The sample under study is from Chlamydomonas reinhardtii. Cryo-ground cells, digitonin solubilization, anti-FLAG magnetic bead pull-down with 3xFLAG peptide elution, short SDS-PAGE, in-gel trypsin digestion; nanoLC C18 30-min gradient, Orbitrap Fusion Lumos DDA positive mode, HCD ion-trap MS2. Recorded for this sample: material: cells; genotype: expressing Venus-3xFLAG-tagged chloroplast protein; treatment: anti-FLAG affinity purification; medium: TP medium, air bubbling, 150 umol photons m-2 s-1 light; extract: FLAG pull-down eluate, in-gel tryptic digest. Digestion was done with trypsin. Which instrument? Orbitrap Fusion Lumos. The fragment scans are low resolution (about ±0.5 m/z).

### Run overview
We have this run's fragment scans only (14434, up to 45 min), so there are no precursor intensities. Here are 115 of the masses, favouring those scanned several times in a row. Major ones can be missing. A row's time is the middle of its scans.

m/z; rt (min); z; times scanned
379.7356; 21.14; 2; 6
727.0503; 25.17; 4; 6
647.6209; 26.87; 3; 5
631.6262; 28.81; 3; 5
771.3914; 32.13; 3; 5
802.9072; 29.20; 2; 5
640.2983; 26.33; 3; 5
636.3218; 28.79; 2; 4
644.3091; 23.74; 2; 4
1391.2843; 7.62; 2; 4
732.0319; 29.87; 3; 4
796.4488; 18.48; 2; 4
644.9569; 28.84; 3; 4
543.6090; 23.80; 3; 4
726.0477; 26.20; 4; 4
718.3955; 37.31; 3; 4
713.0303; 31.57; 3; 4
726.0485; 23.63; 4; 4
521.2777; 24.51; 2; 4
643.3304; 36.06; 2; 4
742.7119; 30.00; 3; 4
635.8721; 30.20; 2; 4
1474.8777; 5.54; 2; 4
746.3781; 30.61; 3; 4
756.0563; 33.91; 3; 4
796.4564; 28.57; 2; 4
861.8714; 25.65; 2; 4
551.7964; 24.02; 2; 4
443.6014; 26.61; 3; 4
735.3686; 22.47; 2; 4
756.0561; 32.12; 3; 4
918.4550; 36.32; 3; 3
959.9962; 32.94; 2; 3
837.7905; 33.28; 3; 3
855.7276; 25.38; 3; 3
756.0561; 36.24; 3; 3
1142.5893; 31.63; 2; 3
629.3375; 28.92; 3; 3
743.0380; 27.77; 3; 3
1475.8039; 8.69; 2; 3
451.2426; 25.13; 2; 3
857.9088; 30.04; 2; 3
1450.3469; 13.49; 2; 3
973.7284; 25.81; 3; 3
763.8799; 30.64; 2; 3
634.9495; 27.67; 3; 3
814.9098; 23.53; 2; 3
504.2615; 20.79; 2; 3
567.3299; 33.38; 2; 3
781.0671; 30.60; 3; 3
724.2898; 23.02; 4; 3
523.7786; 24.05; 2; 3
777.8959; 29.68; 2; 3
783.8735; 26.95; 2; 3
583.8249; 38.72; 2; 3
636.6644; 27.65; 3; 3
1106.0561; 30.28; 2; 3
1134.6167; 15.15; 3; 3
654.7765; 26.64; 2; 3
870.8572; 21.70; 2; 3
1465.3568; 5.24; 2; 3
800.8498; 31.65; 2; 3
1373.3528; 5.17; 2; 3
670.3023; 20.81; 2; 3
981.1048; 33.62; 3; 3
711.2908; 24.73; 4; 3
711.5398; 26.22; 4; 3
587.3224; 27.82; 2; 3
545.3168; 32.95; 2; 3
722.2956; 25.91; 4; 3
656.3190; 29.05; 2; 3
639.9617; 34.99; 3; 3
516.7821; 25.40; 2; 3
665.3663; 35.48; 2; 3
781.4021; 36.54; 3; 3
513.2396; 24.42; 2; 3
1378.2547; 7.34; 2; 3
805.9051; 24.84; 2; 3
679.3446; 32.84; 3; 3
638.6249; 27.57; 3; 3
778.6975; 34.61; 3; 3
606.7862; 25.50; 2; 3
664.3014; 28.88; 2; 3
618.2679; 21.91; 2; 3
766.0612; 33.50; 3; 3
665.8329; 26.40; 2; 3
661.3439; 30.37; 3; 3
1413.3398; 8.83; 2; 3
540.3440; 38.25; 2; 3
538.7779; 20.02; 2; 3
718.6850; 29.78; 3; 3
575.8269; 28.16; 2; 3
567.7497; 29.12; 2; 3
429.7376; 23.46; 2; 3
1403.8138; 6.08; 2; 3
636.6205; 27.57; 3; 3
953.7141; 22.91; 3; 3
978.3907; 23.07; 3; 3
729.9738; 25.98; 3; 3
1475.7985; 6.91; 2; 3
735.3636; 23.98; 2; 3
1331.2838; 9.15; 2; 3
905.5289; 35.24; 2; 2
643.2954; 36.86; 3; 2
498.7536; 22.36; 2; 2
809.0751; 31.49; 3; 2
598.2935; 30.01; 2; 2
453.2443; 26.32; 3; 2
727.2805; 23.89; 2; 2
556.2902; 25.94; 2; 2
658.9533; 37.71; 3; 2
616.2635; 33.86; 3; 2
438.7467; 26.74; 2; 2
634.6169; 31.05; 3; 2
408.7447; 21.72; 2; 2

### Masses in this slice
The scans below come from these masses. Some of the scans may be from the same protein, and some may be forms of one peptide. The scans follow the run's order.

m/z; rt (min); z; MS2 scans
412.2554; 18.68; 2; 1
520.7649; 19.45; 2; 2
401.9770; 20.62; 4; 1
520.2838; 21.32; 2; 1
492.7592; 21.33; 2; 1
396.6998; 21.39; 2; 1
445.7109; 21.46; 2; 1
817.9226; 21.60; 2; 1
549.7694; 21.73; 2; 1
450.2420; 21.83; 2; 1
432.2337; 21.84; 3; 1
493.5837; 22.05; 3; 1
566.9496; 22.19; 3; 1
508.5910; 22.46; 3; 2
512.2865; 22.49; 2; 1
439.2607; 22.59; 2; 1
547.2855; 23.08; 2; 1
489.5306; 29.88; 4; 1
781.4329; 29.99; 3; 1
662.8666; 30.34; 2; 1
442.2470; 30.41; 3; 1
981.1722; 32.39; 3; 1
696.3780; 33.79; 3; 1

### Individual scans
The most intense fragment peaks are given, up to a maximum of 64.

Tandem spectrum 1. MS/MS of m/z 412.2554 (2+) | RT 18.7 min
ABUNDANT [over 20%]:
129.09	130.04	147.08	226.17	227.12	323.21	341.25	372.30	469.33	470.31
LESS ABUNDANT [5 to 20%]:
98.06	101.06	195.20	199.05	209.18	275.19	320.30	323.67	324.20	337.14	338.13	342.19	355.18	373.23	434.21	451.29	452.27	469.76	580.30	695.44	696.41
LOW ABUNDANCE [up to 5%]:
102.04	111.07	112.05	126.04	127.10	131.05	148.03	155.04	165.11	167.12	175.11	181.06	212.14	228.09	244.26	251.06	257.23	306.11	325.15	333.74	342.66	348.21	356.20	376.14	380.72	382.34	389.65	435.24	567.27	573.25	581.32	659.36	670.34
Peaks accounted for: 101.06 [a1], 129.09 [y1-H2O], 147.08 [y1], 209.18 [b2-NH3], 226.17 [b2], 257.23 [y2-H2O], 275.19 [y2], 337.14 [b3-H2O], 355.18 [b3], 356.20 [b3 iso1], 372.30 [y3], 373.23 [y3 iso1], 434.21 [b4-H2O], 451.29 [y4-H2O], 469.33 [y4], 659.36 [b6-H2O], 695.44 [y6], 696.41 [y6 iso1]
Possible sequences:
1) KPEPPKK (confidence 0.99)
From: Uncharacterized protein (CHLRE_02g081250v5, A0A2K3E0L8)

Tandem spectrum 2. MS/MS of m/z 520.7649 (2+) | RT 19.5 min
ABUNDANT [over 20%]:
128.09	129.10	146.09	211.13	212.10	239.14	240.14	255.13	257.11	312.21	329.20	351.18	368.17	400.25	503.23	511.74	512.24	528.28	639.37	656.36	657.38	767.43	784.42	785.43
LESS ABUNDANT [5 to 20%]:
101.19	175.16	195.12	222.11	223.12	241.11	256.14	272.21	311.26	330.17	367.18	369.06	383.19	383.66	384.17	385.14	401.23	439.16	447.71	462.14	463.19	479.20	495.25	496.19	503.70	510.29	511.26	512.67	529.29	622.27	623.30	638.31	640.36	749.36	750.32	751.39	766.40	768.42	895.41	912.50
Peaks accounted for: 101.19 [a1], 175.16 [y1], 239.14 [b2-H2O], 240.14 [b2-NH3], 255.13 [y2-NH3], 257.11 [b2], 272.21 [y2], 311.26 [y3-H2O], 312.21 [y3-NH3], 329.20 [y3], 367.18 [b3-H2O], 368.17 [b3-NH3], 369.06 [b3-NH3 iso1], 383.19 [y4-NH3], 400.25 [y4], 401.23 [y4 iso1], 495.25 [b4-H2O], 496.19 [b4-NH3], 510.29 [y5-H2O], 511.26 [y5-NH3], 511.74 [p-H2O++], 528.28 [y5], 529.29 [y5 iso1], 623.30 [b5-H2O], 638.31 [y6-H2O], 639.37 [y6-NH3], 640.36 [y6-NH3 iso1], 656.36 [y6], 657.38 [y6 iso1], 766.40 [y7-H2O], 767.43 [y7-NH3], 768.42 [y7-NH3 iso1], 784.42 [y7], 785.43 [y7 iso1], 895.41 [y8-NH3], 912.50 [y8]
Possible sequences:
1) QQQQQAGPR (confidence 0.99)
From: Nucleoplasmin-like domain-containing protein (CHLRE_12g551050v5, A0A2K3D658)

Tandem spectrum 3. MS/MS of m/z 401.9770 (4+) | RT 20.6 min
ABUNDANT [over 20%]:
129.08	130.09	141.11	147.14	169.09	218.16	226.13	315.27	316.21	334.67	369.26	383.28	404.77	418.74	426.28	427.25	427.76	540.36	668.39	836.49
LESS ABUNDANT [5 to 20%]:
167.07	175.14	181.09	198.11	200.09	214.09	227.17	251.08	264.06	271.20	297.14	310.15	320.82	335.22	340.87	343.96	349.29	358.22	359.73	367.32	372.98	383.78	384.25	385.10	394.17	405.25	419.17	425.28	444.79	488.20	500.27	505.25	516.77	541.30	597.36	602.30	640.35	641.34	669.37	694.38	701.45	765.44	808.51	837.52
Peaks accounted for: 129.08 [b2], 147.14 [y1], 198.11 [b3-H2O], 218.16 [y2], 315.27 [y3], 334.67 [b7++], 383.28 [b8++], 418.74 [b9++], 425.28 [y4-H2O], 426.28 [y4-NH3], 500.27 [b5], 505.25 [y10++], 540.36 [y5], 541.30 [y5 iso1], 597.36 [b6], 641.34 [y6], 668.39 [b7], 669.37 [b7 iso1], 694.38 [b14++], 765.44 [b8], 836.49 [b9], 837.52 [b9 iso1]
Possible sequences:
1) AGSKRPAPAQTPQPAK (confidence 0.99)
From: Nucleoplasmin-like domain-containing protein (CHLRE_12g551050v5, A0A2K3D658)

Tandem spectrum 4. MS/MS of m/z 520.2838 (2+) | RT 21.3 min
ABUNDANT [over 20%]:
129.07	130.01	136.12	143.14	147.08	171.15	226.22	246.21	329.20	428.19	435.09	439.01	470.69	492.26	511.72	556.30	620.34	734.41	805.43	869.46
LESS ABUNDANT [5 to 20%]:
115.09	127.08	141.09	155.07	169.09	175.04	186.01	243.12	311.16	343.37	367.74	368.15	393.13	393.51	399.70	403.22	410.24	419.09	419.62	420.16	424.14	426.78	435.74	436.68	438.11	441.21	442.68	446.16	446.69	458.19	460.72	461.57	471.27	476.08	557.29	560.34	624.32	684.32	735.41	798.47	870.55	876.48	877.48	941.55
Peaks accounted for: 129.07 [y1-H2O], 136.12 [imm Y], 143.14 [a2], 147.08 [y1], 171.15 [b2], 246.21 [y2], 393.13 [y3], 399.70 [y6++], 470.69 [y8++], 556.30 [y4], 557.29 [y4 iso1], 684.32 [y5], 798.47 [y6], 869.46 [y7], 870.55 [y7 iso1], 876.48 [b8-NH3]
Possible sequences:
1) VAANKYM[Oxidation]VK (confidence 0.99)
From: Uncharacterized protein (CHLRE_09g388200v5, A8IZK3)

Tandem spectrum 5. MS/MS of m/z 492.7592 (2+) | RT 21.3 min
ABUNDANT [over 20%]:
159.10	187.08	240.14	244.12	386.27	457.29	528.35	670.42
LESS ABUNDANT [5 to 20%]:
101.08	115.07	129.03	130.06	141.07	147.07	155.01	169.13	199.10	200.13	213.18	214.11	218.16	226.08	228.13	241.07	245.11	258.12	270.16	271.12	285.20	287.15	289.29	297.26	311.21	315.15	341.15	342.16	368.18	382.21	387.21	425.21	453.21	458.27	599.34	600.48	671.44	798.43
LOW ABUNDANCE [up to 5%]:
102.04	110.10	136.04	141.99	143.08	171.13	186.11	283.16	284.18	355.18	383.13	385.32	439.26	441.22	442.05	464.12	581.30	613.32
Peaks accounted for: 147.07 [y1], 159.10 [a2], 169.13 [b2-H2O], 187.08 [b2], 200.13 [y2-H2O], 218.16 [y2], 226.08 [b3-H2O], 244.12 [b3], 287.15 [a4], 289.29 [y3], 297.26 [b4-H2O], 315.15 [b4], 386.27 [y4], 387.21 [y4 iso1], 457.29 [y5], 458.27 [y5 iso1], 528.35 [y6], 581.30 [b8-H2O], 599.34 [y7 or b8], 670.42 [y8], 671.44 [y8 iso1], 798.43 [y10]
Possible sequences:
1) DAGAAAAAPAAK (confidence 0.99)
From: tRNA-binding domain-containing protein (CHLRE_03g145967v5, A0A2K3DVD7)

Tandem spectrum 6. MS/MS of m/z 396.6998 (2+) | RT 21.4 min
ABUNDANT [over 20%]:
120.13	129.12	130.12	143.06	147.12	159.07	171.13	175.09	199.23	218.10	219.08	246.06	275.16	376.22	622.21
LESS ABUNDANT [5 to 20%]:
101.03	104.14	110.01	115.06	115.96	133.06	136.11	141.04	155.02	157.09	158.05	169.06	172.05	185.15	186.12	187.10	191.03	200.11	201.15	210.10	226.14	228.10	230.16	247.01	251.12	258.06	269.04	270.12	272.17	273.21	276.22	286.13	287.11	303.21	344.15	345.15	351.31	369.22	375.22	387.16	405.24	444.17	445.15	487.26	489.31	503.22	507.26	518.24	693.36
Peaks accounted for: 104.14 [imm M], 129.12 [y1-H2O], 143.06 [a2], 147.12 [y1], 171.13 [b2], 218.10 [y2], 258.06 [a3 or y3-NH3], 275.16 [y3], 286.13 [b3], 376.22 [y4], 507.26 [y5], 518.24 [b5], 622.21 [y6], 693.36 [y7]
Possible sequences:
1) VADMTGAK (confidence 0.99)
From: Thioredoxin domain-containing protein (CHLRE_05g243050v5, A0A2K3DSC9)

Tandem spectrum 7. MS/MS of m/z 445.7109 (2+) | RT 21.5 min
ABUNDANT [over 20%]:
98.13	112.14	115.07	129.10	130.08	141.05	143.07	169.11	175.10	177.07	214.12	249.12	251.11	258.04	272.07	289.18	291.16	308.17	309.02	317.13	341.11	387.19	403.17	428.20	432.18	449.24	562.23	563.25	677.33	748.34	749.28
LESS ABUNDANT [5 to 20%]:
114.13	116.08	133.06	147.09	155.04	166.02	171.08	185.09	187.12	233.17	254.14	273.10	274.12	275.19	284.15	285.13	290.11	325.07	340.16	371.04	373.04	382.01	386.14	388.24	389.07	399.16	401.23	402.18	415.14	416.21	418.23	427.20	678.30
Peaks accounted for: 115.07 [a2], 143.07 [b2], 175.10 [y1], 214.12 [b3], 289.18 [y2], 432.18 [y3-NH3], 449.24 [y3], 562.23 [y4], 563.25 [y4 iso1], 677.33 [y5], 678.30 [y5 iso1], 748.34 [y6], 749.28 [y6 iso1]
Possible sequences:
1) AAADIC[Carbamidomethyl]NR (confidence 0.99)
From: Peptidase M24 domain-containing protein (CHLRE_13g604650v5, A8JAW4)

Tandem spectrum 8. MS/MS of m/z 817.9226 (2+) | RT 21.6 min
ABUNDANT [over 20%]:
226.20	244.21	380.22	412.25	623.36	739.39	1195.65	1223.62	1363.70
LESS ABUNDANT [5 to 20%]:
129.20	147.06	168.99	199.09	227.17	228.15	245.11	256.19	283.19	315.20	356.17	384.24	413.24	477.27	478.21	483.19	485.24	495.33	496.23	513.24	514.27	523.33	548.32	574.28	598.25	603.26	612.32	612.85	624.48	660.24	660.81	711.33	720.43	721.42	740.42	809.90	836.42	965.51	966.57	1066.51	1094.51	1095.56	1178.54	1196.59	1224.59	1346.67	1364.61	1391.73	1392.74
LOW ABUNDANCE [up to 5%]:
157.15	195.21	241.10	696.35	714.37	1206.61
Peaks accounted for: 129.20 [a1], 147.06 [y1], 226.20 [y2-H2O], 244.21 [y2], 256.19 [b2], 315.20 [y3], 356.17 [a3], 384.24 [b3], 412.25 [y4], 413.24 [y4 iso1], 485.24 [a4], 495.33 [b4-H2O], 513.24 [b4 or y9++], 523.33 [y5-H2O], 612.32 [b10++], 660.81 [b11++], 696.35 [b12++], 711.33 [a6], 739.39 [b6], 740.42 [b6 iso1], 836.42 [b7], 965.51 [b8], 1066.51 [a9], 1094.51 [b9], 1095.56 [b9 iso1], 1206.61 [b10-NH3], 1223.62 [b10], 1224.59 [b10 iso1], 1363.70 [a12], 1391.73 [b12], 1392.74 [b12 iso1]
Possible sequences:
1) RVKEPEPEEEPAPK (confidence 0.99)
From: Uncharacterized protein (CHLRE_02g081250v5, A0A2K3E0L8)

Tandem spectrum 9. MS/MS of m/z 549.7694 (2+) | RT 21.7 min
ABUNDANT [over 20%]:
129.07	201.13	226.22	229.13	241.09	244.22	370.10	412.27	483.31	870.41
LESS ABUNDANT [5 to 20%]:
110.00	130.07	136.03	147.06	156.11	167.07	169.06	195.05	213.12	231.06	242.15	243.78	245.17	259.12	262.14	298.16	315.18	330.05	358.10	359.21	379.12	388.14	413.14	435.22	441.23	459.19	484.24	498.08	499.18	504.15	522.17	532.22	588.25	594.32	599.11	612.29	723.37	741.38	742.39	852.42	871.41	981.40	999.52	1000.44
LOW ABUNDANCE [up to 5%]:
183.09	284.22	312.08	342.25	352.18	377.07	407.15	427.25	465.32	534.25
Peaks accounted for: 129.07 [y1-H2O], 147.06 [y1], 201.13 [a2], 226.22 [y2-H2O], 229.13 [b2], 244.22 [y2], 315.18 [y3], 358.10 [b3], 412.27 [y4], 413.14 [y4 iso1], 459.19 [a4], 465.32 [y5-H2O], 483.31 [y5], 484.24 [y5 iso1], 588.25 [a5], 594.32 [y6-H2O], 612.29 [y6], 723.37 [y7-H2O], 741.38 [y7], 852.42 [y8-H2O], 870.41 [y8], 871.41 [y8 iso1], 981.40 [y9-H2O], 999.52 [y9], 1000.44 [y9 iso1]
Possible sequences:
1) VEEEEAPAPK (confidence 0.99)
From: Uncharacterized protein (CHLRE_02g081250v5, A0A2K3E0L8)

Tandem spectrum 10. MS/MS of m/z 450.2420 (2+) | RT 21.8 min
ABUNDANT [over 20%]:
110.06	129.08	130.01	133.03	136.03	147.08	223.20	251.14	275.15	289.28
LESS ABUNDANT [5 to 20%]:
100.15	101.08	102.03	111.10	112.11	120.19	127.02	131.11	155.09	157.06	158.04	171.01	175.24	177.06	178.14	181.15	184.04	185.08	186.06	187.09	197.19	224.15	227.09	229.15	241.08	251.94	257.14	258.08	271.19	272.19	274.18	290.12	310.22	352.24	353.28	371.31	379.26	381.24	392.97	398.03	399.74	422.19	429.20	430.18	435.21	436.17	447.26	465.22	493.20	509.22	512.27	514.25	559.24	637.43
Peaks accounted for: 129.08 [y1-H2O], 147.08 [y1], 223.20 [a2], 251.14 [b2], 257.14 [y2-H2O], 275.15 [y2], 352.24 [b3], 435.21 [y3], 447.26 [b4-H2O], 465.22 [b4]
Possible sequences:
1) HITLC[Carbamidomethyl]KQ (confidence 0.99)
From: Uncharacterized protein (CHLRE_12g520600v5, A8J5Y7)

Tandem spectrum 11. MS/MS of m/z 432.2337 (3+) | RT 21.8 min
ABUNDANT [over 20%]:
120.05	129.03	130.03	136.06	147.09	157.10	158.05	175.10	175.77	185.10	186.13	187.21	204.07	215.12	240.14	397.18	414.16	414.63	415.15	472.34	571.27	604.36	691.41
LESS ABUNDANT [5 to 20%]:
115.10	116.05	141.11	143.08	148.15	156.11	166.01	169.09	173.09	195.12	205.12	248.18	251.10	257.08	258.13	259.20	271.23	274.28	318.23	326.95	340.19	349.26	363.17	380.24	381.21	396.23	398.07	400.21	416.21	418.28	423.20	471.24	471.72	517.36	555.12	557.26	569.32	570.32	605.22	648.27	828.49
Peaks accounted for: 157.10 [y1-H2O or a2], 175.10 [y1], 185.10 [b2], 259.20 [y2-NH3 or y5++], 418.28 [y4], 471.72 [y9++], 517.36 [y5], 604.36 [y6 or b6], 691.41 [y7 or b7], 828.49 [y8]
Possible sequences:
1) ALAPNHSSVAATR (confidence 0.99)
From: HECT-type E3 ubiquitin transferase (CHLRE_01g012450v5, A0A2K3E5J0)

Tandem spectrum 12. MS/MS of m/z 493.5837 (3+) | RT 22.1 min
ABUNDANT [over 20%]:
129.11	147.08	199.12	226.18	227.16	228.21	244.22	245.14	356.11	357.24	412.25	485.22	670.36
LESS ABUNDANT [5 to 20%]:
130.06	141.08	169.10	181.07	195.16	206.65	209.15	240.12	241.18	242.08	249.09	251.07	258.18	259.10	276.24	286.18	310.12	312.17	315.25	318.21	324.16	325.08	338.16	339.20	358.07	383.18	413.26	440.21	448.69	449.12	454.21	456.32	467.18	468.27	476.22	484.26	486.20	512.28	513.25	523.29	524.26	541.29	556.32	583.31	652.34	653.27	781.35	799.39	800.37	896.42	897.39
Relative to scan 8, the neutral mass is about 156.10 Da lighter. The peaks in common include scan 8's y1, y2, y3 and y4. Moved by the same mass: scan 8's b6 to 583.31 (b5 here).
Peaks accounted for: 129.11 [y1-H2O], 147.08 [y1], 206.65 [y4++], 226.18 [y2-H2O], 227.16 [y2-NH3], 244.22 [y2], 315.25 [y3], 357.24 [b3], 412.25 [y4], 413.26 [y4 iso1], 448.69 [y8++], 454.21 [b4], 523.29 [y5-H2O], 541.29 [y5], 583.31 [b5], 670.36 [y6], 799.39 [y7], 800.37 [y7 iso1], 896.42 [y8], 897.39 [y8 iso1]
Possible sequences:
1) VKEPEPEEEPAPK (confidence 0.99)
From: Uncharacterized protein (CHLRE_02g081250v5, A0A2K3E0L8)

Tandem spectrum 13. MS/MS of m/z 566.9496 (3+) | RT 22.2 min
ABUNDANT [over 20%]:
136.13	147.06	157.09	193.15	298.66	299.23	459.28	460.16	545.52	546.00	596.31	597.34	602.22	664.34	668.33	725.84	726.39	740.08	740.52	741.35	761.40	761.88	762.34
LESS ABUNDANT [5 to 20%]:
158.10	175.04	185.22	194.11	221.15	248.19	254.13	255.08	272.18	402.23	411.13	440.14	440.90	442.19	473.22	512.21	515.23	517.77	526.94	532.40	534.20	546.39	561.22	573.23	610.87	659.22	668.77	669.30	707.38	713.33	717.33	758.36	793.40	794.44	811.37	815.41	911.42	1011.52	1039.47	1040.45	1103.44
Peaks accounted for: 157.09 [a2 or y1-H2O], 175.04 [y1], 185.22 [b2], 272.18 [a3 or y2-NH3], 298.66 [y5++], 402.23 [y3], 442.19 [y4-NH3], 459.28 [y4], 460.16 [y4 iso1], 515.23 [y9++], 561.22 [p-H2O+++], 596.31 [y5], 597.34 [y5 iso1], 707.38 [y6-NH3], 741.35 [b7], 793.40 [y14++ or y7-H2O], 811.37 [y7], 1103.44 [b10]
Possible sequences:
1) LADDRVAM[Oxidation]SQHGLNR (confidence 0.99)
From: Large ribosomal subunit protein uL6 alpha-beta domain-containing protein (CHLRE_09g415950v5, A8J503)

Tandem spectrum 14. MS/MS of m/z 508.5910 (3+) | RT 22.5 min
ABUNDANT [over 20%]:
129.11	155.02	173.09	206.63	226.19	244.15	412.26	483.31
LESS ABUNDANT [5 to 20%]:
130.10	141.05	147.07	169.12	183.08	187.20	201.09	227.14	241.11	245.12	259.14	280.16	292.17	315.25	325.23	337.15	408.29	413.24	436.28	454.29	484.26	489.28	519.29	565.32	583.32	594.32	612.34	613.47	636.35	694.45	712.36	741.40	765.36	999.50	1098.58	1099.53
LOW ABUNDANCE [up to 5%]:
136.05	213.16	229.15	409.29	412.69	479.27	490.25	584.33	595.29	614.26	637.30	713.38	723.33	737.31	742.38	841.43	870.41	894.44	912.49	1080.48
Compared with scan 9, this peptide measures about 425.23 Da heavier. Shared peaks include scan 9's y2, y3, y4, y5, y6, y7, y8 and y9.
Peaks accounted for: 129.11 [y1-H2O], 147.07 [y1], 173.09 [a2], 183.08 [b2-H2O], 201.09 [b2], 206.63 [y4++], 226.19 [y2-H2O], 244.15 [y2], 280.16 [b3-H2O], 315.25 [y3], 408.29 [b4-H2O], 412.26 [y4], 483.31 [y5], 484.26 [y5 iso1], 594.32 [y6-H2O], 612.34 [y6], 636.35 [b6-H2O], 723.33 [y7-H2O], 741.40 [y7], 742.38 [y7 iso1], 765.36 [b7-H2O], 870.41 [y8], 894.44 [b8-H2O], 912.49 [b8], 999.50 [y9], 1080.48 [y10-H2O], 1098.58 [y10], 1099.53 [y10 iso1]
Possible sequences:
1) EAPKVEEEEAPAPK (confidence 0.99)
From: Uncharacterized protein (CHLRE_02g081250v5, A0A2K3E0L8)

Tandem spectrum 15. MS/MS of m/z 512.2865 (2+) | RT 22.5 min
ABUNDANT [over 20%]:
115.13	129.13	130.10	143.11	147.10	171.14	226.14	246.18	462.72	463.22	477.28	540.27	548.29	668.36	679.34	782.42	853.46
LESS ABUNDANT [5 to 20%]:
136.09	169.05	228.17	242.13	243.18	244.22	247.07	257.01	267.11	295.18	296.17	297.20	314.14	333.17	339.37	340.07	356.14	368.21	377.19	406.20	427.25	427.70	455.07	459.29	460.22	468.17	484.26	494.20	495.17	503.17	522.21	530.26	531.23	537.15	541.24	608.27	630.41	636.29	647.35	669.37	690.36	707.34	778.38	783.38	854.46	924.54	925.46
Compared with scan 4, the neutral mass is about 15.99 Da lighter. The peaks in common include scan 4's b2, y1 and y2. Shifted by that mass: that scan's y3 to 377.19, y4 to 540.27, y5 to 668.36, y6 to 782.42, y7 to 853.46.
Peaks accounted for: 129.13 [y1-H2O], 136.09 [imm Y], 143.11 [a2], 147.10 [y1], 171.14 [b2], 228.17 [y2-H2O], 242.13 [b3], 246.18 [y2], 356.14 [b4], 377.19 [y3], 427.25 [y7++], 462.72 [y8++], 484.26 [b5], 540.27 [y4], 541.24 [y4 iso1], 647.35 [b6], 668.36 [y5], 669.37 [y5 iso1], 778.38 [b7], 782.42 [y6], 783.38 [y6 iso1], 853.46 [y7], 854.46 [y7 iso1], 924.54 [y8], 925.46 [y8 iso1]
Possible sequences:
1) VAANKYMVK (confidence 0.99)
From: Uncharacterized protein (CHLRE_09g388200v5, A8IZK3)

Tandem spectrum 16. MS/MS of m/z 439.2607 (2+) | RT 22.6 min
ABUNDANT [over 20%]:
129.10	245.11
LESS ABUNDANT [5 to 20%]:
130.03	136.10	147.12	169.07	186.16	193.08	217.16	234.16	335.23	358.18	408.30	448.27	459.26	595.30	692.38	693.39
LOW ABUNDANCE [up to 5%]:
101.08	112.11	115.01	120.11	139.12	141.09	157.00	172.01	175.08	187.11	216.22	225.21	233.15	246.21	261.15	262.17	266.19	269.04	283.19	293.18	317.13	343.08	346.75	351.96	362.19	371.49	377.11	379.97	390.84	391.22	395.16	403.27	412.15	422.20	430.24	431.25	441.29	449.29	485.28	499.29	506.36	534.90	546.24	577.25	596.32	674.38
Peaks accounted for: 120.11 [imm F], 129.10 [y1-H2O], 147.12 [y1], 169.07 [b2-NH3], 186.16 [b2], 217.16 [y2-NH3], 234.16 [y2], 266.19 [b3-NH3], 283.19 [b3], 335.23 [y3], 412.15 [b4-H2O], 448.27 [y4], 449.29 [y4 iso1], 577.25 [y5-H2O], 595.30 [y5], 596.32 [y5 iso1], 674.38 [y6-H2O], 692.38 [y6], 693.39 [y6 iso1]
Possible sequences:
1) GKPFLTSK (confidence 0.99)
From: tRNA-binding domain-containing protein (CHLRE_03g145967v5, A0A2K3DVD7)

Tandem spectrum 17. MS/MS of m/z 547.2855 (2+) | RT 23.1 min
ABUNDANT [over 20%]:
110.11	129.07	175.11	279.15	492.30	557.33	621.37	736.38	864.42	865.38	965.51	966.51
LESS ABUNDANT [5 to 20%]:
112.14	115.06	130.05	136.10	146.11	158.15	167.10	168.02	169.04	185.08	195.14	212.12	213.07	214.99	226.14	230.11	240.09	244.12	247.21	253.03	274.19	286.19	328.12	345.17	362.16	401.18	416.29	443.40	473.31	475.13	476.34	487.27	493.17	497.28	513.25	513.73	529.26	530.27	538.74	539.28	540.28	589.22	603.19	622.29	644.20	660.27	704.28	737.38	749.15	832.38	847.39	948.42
Peaks accounted for: 158.15 [y1-NH3], 175.11 [y1], 212.12 [b2-H2O], 230.11 [b2], 274.19 [y2], 345.17 [y3], 473.31 [b4], 492.30 [y4], 493.17 [y4 iso1], 621.37 [y5], 622.29 [y5 iso1], 736.38 [y6], 737.38 [y6 iso1], 847.39 [y7-NH3], 864.42 [y7], 865.38 [y7 iso1], 948.42 [y8-NH3], 965.51 [y8], 966.51 [y8 iso1]
Possible sequences:
1) KTQDEFAVR (confidence 0.99)
From: acetyl-CoA C-acyltransferase (CHLRE_17g723650v5, A8J6J6)

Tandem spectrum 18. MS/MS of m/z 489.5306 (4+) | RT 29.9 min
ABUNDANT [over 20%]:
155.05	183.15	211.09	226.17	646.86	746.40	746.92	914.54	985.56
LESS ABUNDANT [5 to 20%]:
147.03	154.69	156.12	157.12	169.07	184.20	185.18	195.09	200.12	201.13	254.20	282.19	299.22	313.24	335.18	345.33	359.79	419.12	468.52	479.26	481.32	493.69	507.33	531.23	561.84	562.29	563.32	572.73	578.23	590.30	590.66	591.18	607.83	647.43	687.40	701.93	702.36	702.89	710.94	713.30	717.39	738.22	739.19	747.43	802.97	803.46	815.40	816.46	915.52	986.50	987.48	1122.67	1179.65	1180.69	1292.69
Peaks accounted for: 147.03 [y1], 155.05 [b2], 226.17 [a3], 254.20 [b3], 335.18 [y3], 507.33 [a6], 531.23 [y5], 561.84 [y10++ or b12-H2O++], 590.30 [y11++], 646.86 [y12++], 687.40 [y6], 710.94 [y13++], 746.40 [y14++], 802.97 [y15++], 815.40 [y7], 816.46 [b9-NH3], 914.54 [y8], 915.52 [y8 iso1], 985.56 [y9], 986.50 [y9 iso1], 1122.67 [y10], 1179.65 [y11], 1180.69 [y11 iso1], 1292.69 [y12]
Possible sequences:
1) GPVPLAQLGHAVQRPVGMK (confidence 0.99)
From: Nucleoplasmin-like domain-containing protein (CHLRE_12g551050v5, A0A2K3D658)

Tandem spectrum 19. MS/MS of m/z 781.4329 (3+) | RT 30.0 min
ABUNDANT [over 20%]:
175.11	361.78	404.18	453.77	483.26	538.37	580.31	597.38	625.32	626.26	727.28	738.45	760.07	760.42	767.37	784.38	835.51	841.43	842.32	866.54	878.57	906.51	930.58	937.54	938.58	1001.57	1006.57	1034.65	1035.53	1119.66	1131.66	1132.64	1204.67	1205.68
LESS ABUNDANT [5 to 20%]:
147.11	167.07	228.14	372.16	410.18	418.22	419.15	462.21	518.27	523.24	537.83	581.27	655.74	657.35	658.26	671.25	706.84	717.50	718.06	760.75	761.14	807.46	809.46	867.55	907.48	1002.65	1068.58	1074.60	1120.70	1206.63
Peaks accounted for: 147.11 [y1], 361.78 [b7++], 372.16 [b3], 418.22 [b8++], 453.77 [b9++], 625.32 [b6], 626.26 [b6 iso1], 671.25 [b13++], 706.84 [b14++], 807.46 [a8], 835.51 [b8], 906.51 [b9], 907.48 [b9 iso1], 930.58 [y8], 1001.57 [y9], 1002.65 [y9 iso1], 1006.57 [a10], 1034.65 [b10], 1035.53 [b10 iso1], 1204.67 [b12], 1205.68 [b12 iso1]
Possible sequences:
1) SQRGPVPLAQLGHAVQRPVGM[Oxidation]K (confidence 0.90)
From: Nucleoplasmin-like domain-containing protein (CHLRE_12g551050v5, A0A2K3D658)

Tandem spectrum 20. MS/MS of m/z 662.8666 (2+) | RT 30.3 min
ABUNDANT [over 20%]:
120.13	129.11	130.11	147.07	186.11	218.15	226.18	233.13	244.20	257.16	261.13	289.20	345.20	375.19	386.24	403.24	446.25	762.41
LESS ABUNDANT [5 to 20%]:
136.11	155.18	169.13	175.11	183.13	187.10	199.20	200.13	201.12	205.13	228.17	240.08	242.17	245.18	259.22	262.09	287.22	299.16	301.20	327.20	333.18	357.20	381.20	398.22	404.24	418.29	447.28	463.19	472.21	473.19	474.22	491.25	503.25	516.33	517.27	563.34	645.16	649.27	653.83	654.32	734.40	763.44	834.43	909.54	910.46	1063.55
Peaks accounted for: 120.13 [imm F], 129.11 [y1-H2O], 147.07 [y1], 169.13 [b2-NH3], 186.11 [b2], 226.18 [y2-H2O], 244.20 [y2], 259.22 [a3], 287.22 [b3], 327.20 [b4-NH3 or y3-H2O], 345.20 [y3], 398.22 [y4-H2O], 463.19 [a5], 474.22 [b5-NH3], 491.25 [b5], 563.34 [y5], 649.27 [b7], 653.83 [p-H2O++], 734.40 [a8], 762.41 [b8], 763.44 [b8 iso1], 834.43 [y8], 909.54 [b9], 1063.55 [b11-H2O]
Possible sequences:
1) KGTGFSALFATPK (confidence 0.99)
From: Uncharacterized protein (CHLRE_02g081250v5, A0A2K3E0L8)

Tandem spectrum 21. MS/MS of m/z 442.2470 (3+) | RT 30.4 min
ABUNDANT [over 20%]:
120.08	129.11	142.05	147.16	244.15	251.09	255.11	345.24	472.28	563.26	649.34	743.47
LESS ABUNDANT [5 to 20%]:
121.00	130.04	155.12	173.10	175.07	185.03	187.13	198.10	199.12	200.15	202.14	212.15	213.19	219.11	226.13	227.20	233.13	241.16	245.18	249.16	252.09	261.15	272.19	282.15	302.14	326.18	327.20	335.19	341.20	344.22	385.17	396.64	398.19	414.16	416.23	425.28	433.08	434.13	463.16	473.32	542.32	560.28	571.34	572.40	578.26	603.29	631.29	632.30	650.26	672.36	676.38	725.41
The same neutral mass as scan 20, in a different charge state and at about the same time. Recurring here: scan 20's b7, y1, y2, y3 and y5.
Peaks accounted for: 120.08 [imm F], 129.11 [y1-H2O], 147.16 [y1], 226.13 [y2-H2O], 244.15 [y2], 326.18 [b4-H2O], 344.22 [b4], 345.24 [y3], 416.23 [y4], 563.26 [y5], 578.26 [b6], 649.34 [b7], 650.26 [b7 iso1], 676.38 [y6]
Possible sequences:
1) KGTGFSALFATPK (confidence 0.99)
From: Uncharacterized protein (CHLRE_02g081250v5, A0A2K3E0L8)

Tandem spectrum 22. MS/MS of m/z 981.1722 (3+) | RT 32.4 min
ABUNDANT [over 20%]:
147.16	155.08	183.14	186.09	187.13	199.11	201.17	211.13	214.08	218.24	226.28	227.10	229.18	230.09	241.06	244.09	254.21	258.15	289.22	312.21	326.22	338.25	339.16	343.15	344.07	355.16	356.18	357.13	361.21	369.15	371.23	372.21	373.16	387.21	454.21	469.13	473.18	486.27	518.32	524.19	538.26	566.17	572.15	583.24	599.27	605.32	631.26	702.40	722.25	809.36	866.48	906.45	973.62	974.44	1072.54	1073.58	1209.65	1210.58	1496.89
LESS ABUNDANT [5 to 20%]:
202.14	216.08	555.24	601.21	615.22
Peaks accounted for: 147.16 [y1], 201.17 [a2], 211.13 [b2-H2O], 218.24 [y2], 229.18 [b2], 289.22 [y3], 326.22 [b3-H2O], 454.21 [b4-H2O], 518.32 [y6], 583.24 [b5-H2O], 601.21 [b5], 605.32 [y13++], 702.40 [y8], 973.62 [y11], 974.44 [y11 iso1], 1072.54 [y12], 1209.65 [y13], 1210.58 [y13 iso1], 1496.89 [y16]
Possible sequences:
1) EVDQEVESSETVLSSIHVTGLALGTAAAK (confidence 0.90)
From: Nucleoplasmin-like domain-containing protein (CHLRE_12g551050v5, A0A2K3D658)

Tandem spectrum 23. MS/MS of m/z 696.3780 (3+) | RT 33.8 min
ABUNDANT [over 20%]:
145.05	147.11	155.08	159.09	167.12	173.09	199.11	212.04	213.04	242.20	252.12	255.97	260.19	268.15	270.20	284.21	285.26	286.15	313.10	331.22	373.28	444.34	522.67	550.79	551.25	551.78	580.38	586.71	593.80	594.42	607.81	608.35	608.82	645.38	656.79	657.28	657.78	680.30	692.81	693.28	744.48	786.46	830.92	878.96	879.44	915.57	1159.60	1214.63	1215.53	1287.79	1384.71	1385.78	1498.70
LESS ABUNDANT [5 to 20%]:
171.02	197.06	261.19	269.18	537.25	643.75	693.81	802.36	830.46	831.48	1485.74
Peaks accounted for: 147.11 [y1], 159.09 [b2], 212.04 [b3-H2O], 242.20 [y2-H2O], 260.19 [y2], 313.10 [b4-H2O], 331.22 [b4], 373.28 [y3], 444.34 [y4], 580.38 [y10++], 586.71 [y16+++], 643.75 [y18+++], 645.38 [y11++], 680.30 [y12++], 802.36 [y14++], 830.92 [y15++], 879.44 [y16++], 1159.60 [y10]
Possible sequences:
1) GTATPGNEAEFRQ[Deamidated]ALVALLK (confidence 0.75)
2) GTATPGN[Deamidated]EAEFRQALVALLK (confidence 0.10)
The peaks do not settle the modification site.
From: Nucleoplasmin-like domain-containing protein (CHLRE_12g551050v5, A0A2K3D658)

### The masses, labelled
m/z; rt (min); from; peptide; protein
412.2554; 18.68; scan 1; KPEPPKK; Uncharacterized protein (A0A2K3E0L8)
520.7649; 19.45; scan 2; QQQQQAGPR; Nucleoplasmin-like domain-containing protein (A0A2K3D658)
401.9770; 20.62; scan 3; AGSKRPAPAQTPQPAK; Nucleoplasmin-like domain-containing protein (A0A2K3D658)
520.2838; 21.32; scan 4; VAANKYM[Oxidation]VK; Uncharacterized protein (A8IZK3)
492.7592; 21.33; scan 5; DAGAAAAAPAAK; tRNA-binding domain-containing protein (A0A2K3DVD7)
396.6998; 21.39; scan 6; VADMTGAK; Thioredoxin domain-containing protein (A0A2K3DSC9)
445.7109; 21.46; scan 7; AAADIC[Carbamidomethyl]NR; Peptidase M24 domain-containing protein (A8JAW4)
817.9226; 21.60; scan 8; RVKEPEPEEEPAPK; Uncharacterized protein (A0A2K3E0L8)
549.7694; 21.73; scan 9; VEEEEAPAPK; Uncharacterized protein (A0A2K3E0L8)
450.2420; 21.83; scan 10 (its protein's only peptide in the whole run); HITLC[Carbamidomethyl]KQ; Uncharacterized protein (A8J5Y7) (rests on one peptide)
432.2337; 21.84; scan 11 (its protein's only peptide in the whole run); ALAPNHSSVAATR; HECT-type E3 ubiquitin transferase (A0A2K3E5J0) (rests on one peptide)
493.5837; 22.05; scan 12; VKEPEPEEEPAPK; Uncharacterized protein (A0A2K3E0L8)
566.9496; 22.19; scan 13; LADDRVAM[Oxidation]SQHGLNR; Large ribosomal subunit protein uL6 alpha-beta domain-containing protein (A8J503)
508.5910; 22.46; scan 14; EAPKVEEEEAPAPK; Uncharacterized protein (A0A2K3E0L8)
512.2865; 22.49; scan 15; VAANKYMVK; Uncharacterized protein (A8IZK3)
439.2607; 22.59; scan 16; GKPFLTSK; tRNA-binding domain-containing protein (A0A2K3DVD7)
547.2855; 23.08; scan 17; KTQDEFAVR; acetyl-CoA C-acyltransferase (A8J6J6)
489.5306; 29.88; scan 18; GPVPLAQLGHAVQRPVGMK; Nucleoplasmin-like domain-containing protein (A0A2K3D658)
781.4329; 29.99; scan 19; SQRGPVPLAQLGHAVQRPVGM[Oxidation]K; Nucleoplasmin-like domain-containing protein (A0A2K3D658)
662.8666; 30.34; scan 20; KGTGFSALFATPK; Uncharacterized protein (A0A2K3E0L8)
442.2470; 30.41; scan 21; KGTGFSALFATPK; Uncharacterized protein (A0A2K3E0L8)
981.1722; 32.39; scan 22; EVDQEVESSETVLSSIHVTGLALGTAAAK; Nucleoplasmin-like domain-containing protein (A0A2K3D658)
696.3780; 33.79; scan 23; GTATPGNEAEFRQ[Deamidated]ALVALLK (site uncertain); Nucleoplasmin-like domain-containing protein (A0A2K3D658)

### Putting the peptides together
- Scans 1, 8, 9, 12, 14, 20 and 21: 6 peptides of Uncharacterized protein (CHLRE_02g081250v5, A0A2K3E0L8). These scans cover residues 583-623 and 696-702 of its 763 residues.
- Scans 2, 3, 18, 19, 22 and 23: 6 peptides of Nucleoplasmin-like domain-containing protein (CHLRE_12g551050v5, A0A2K3D658). These scans cover residues 14-42, 238-253, 279-287 and 306-347 of its 382 residues.
- Scans 5 and 16: 2 peptides of tRNA-binding domain-containing protein (CHLRE_03g145967v5, A0A2K3DVD7). These scans cover residues 256-267 and 423-430 of its 443 residues.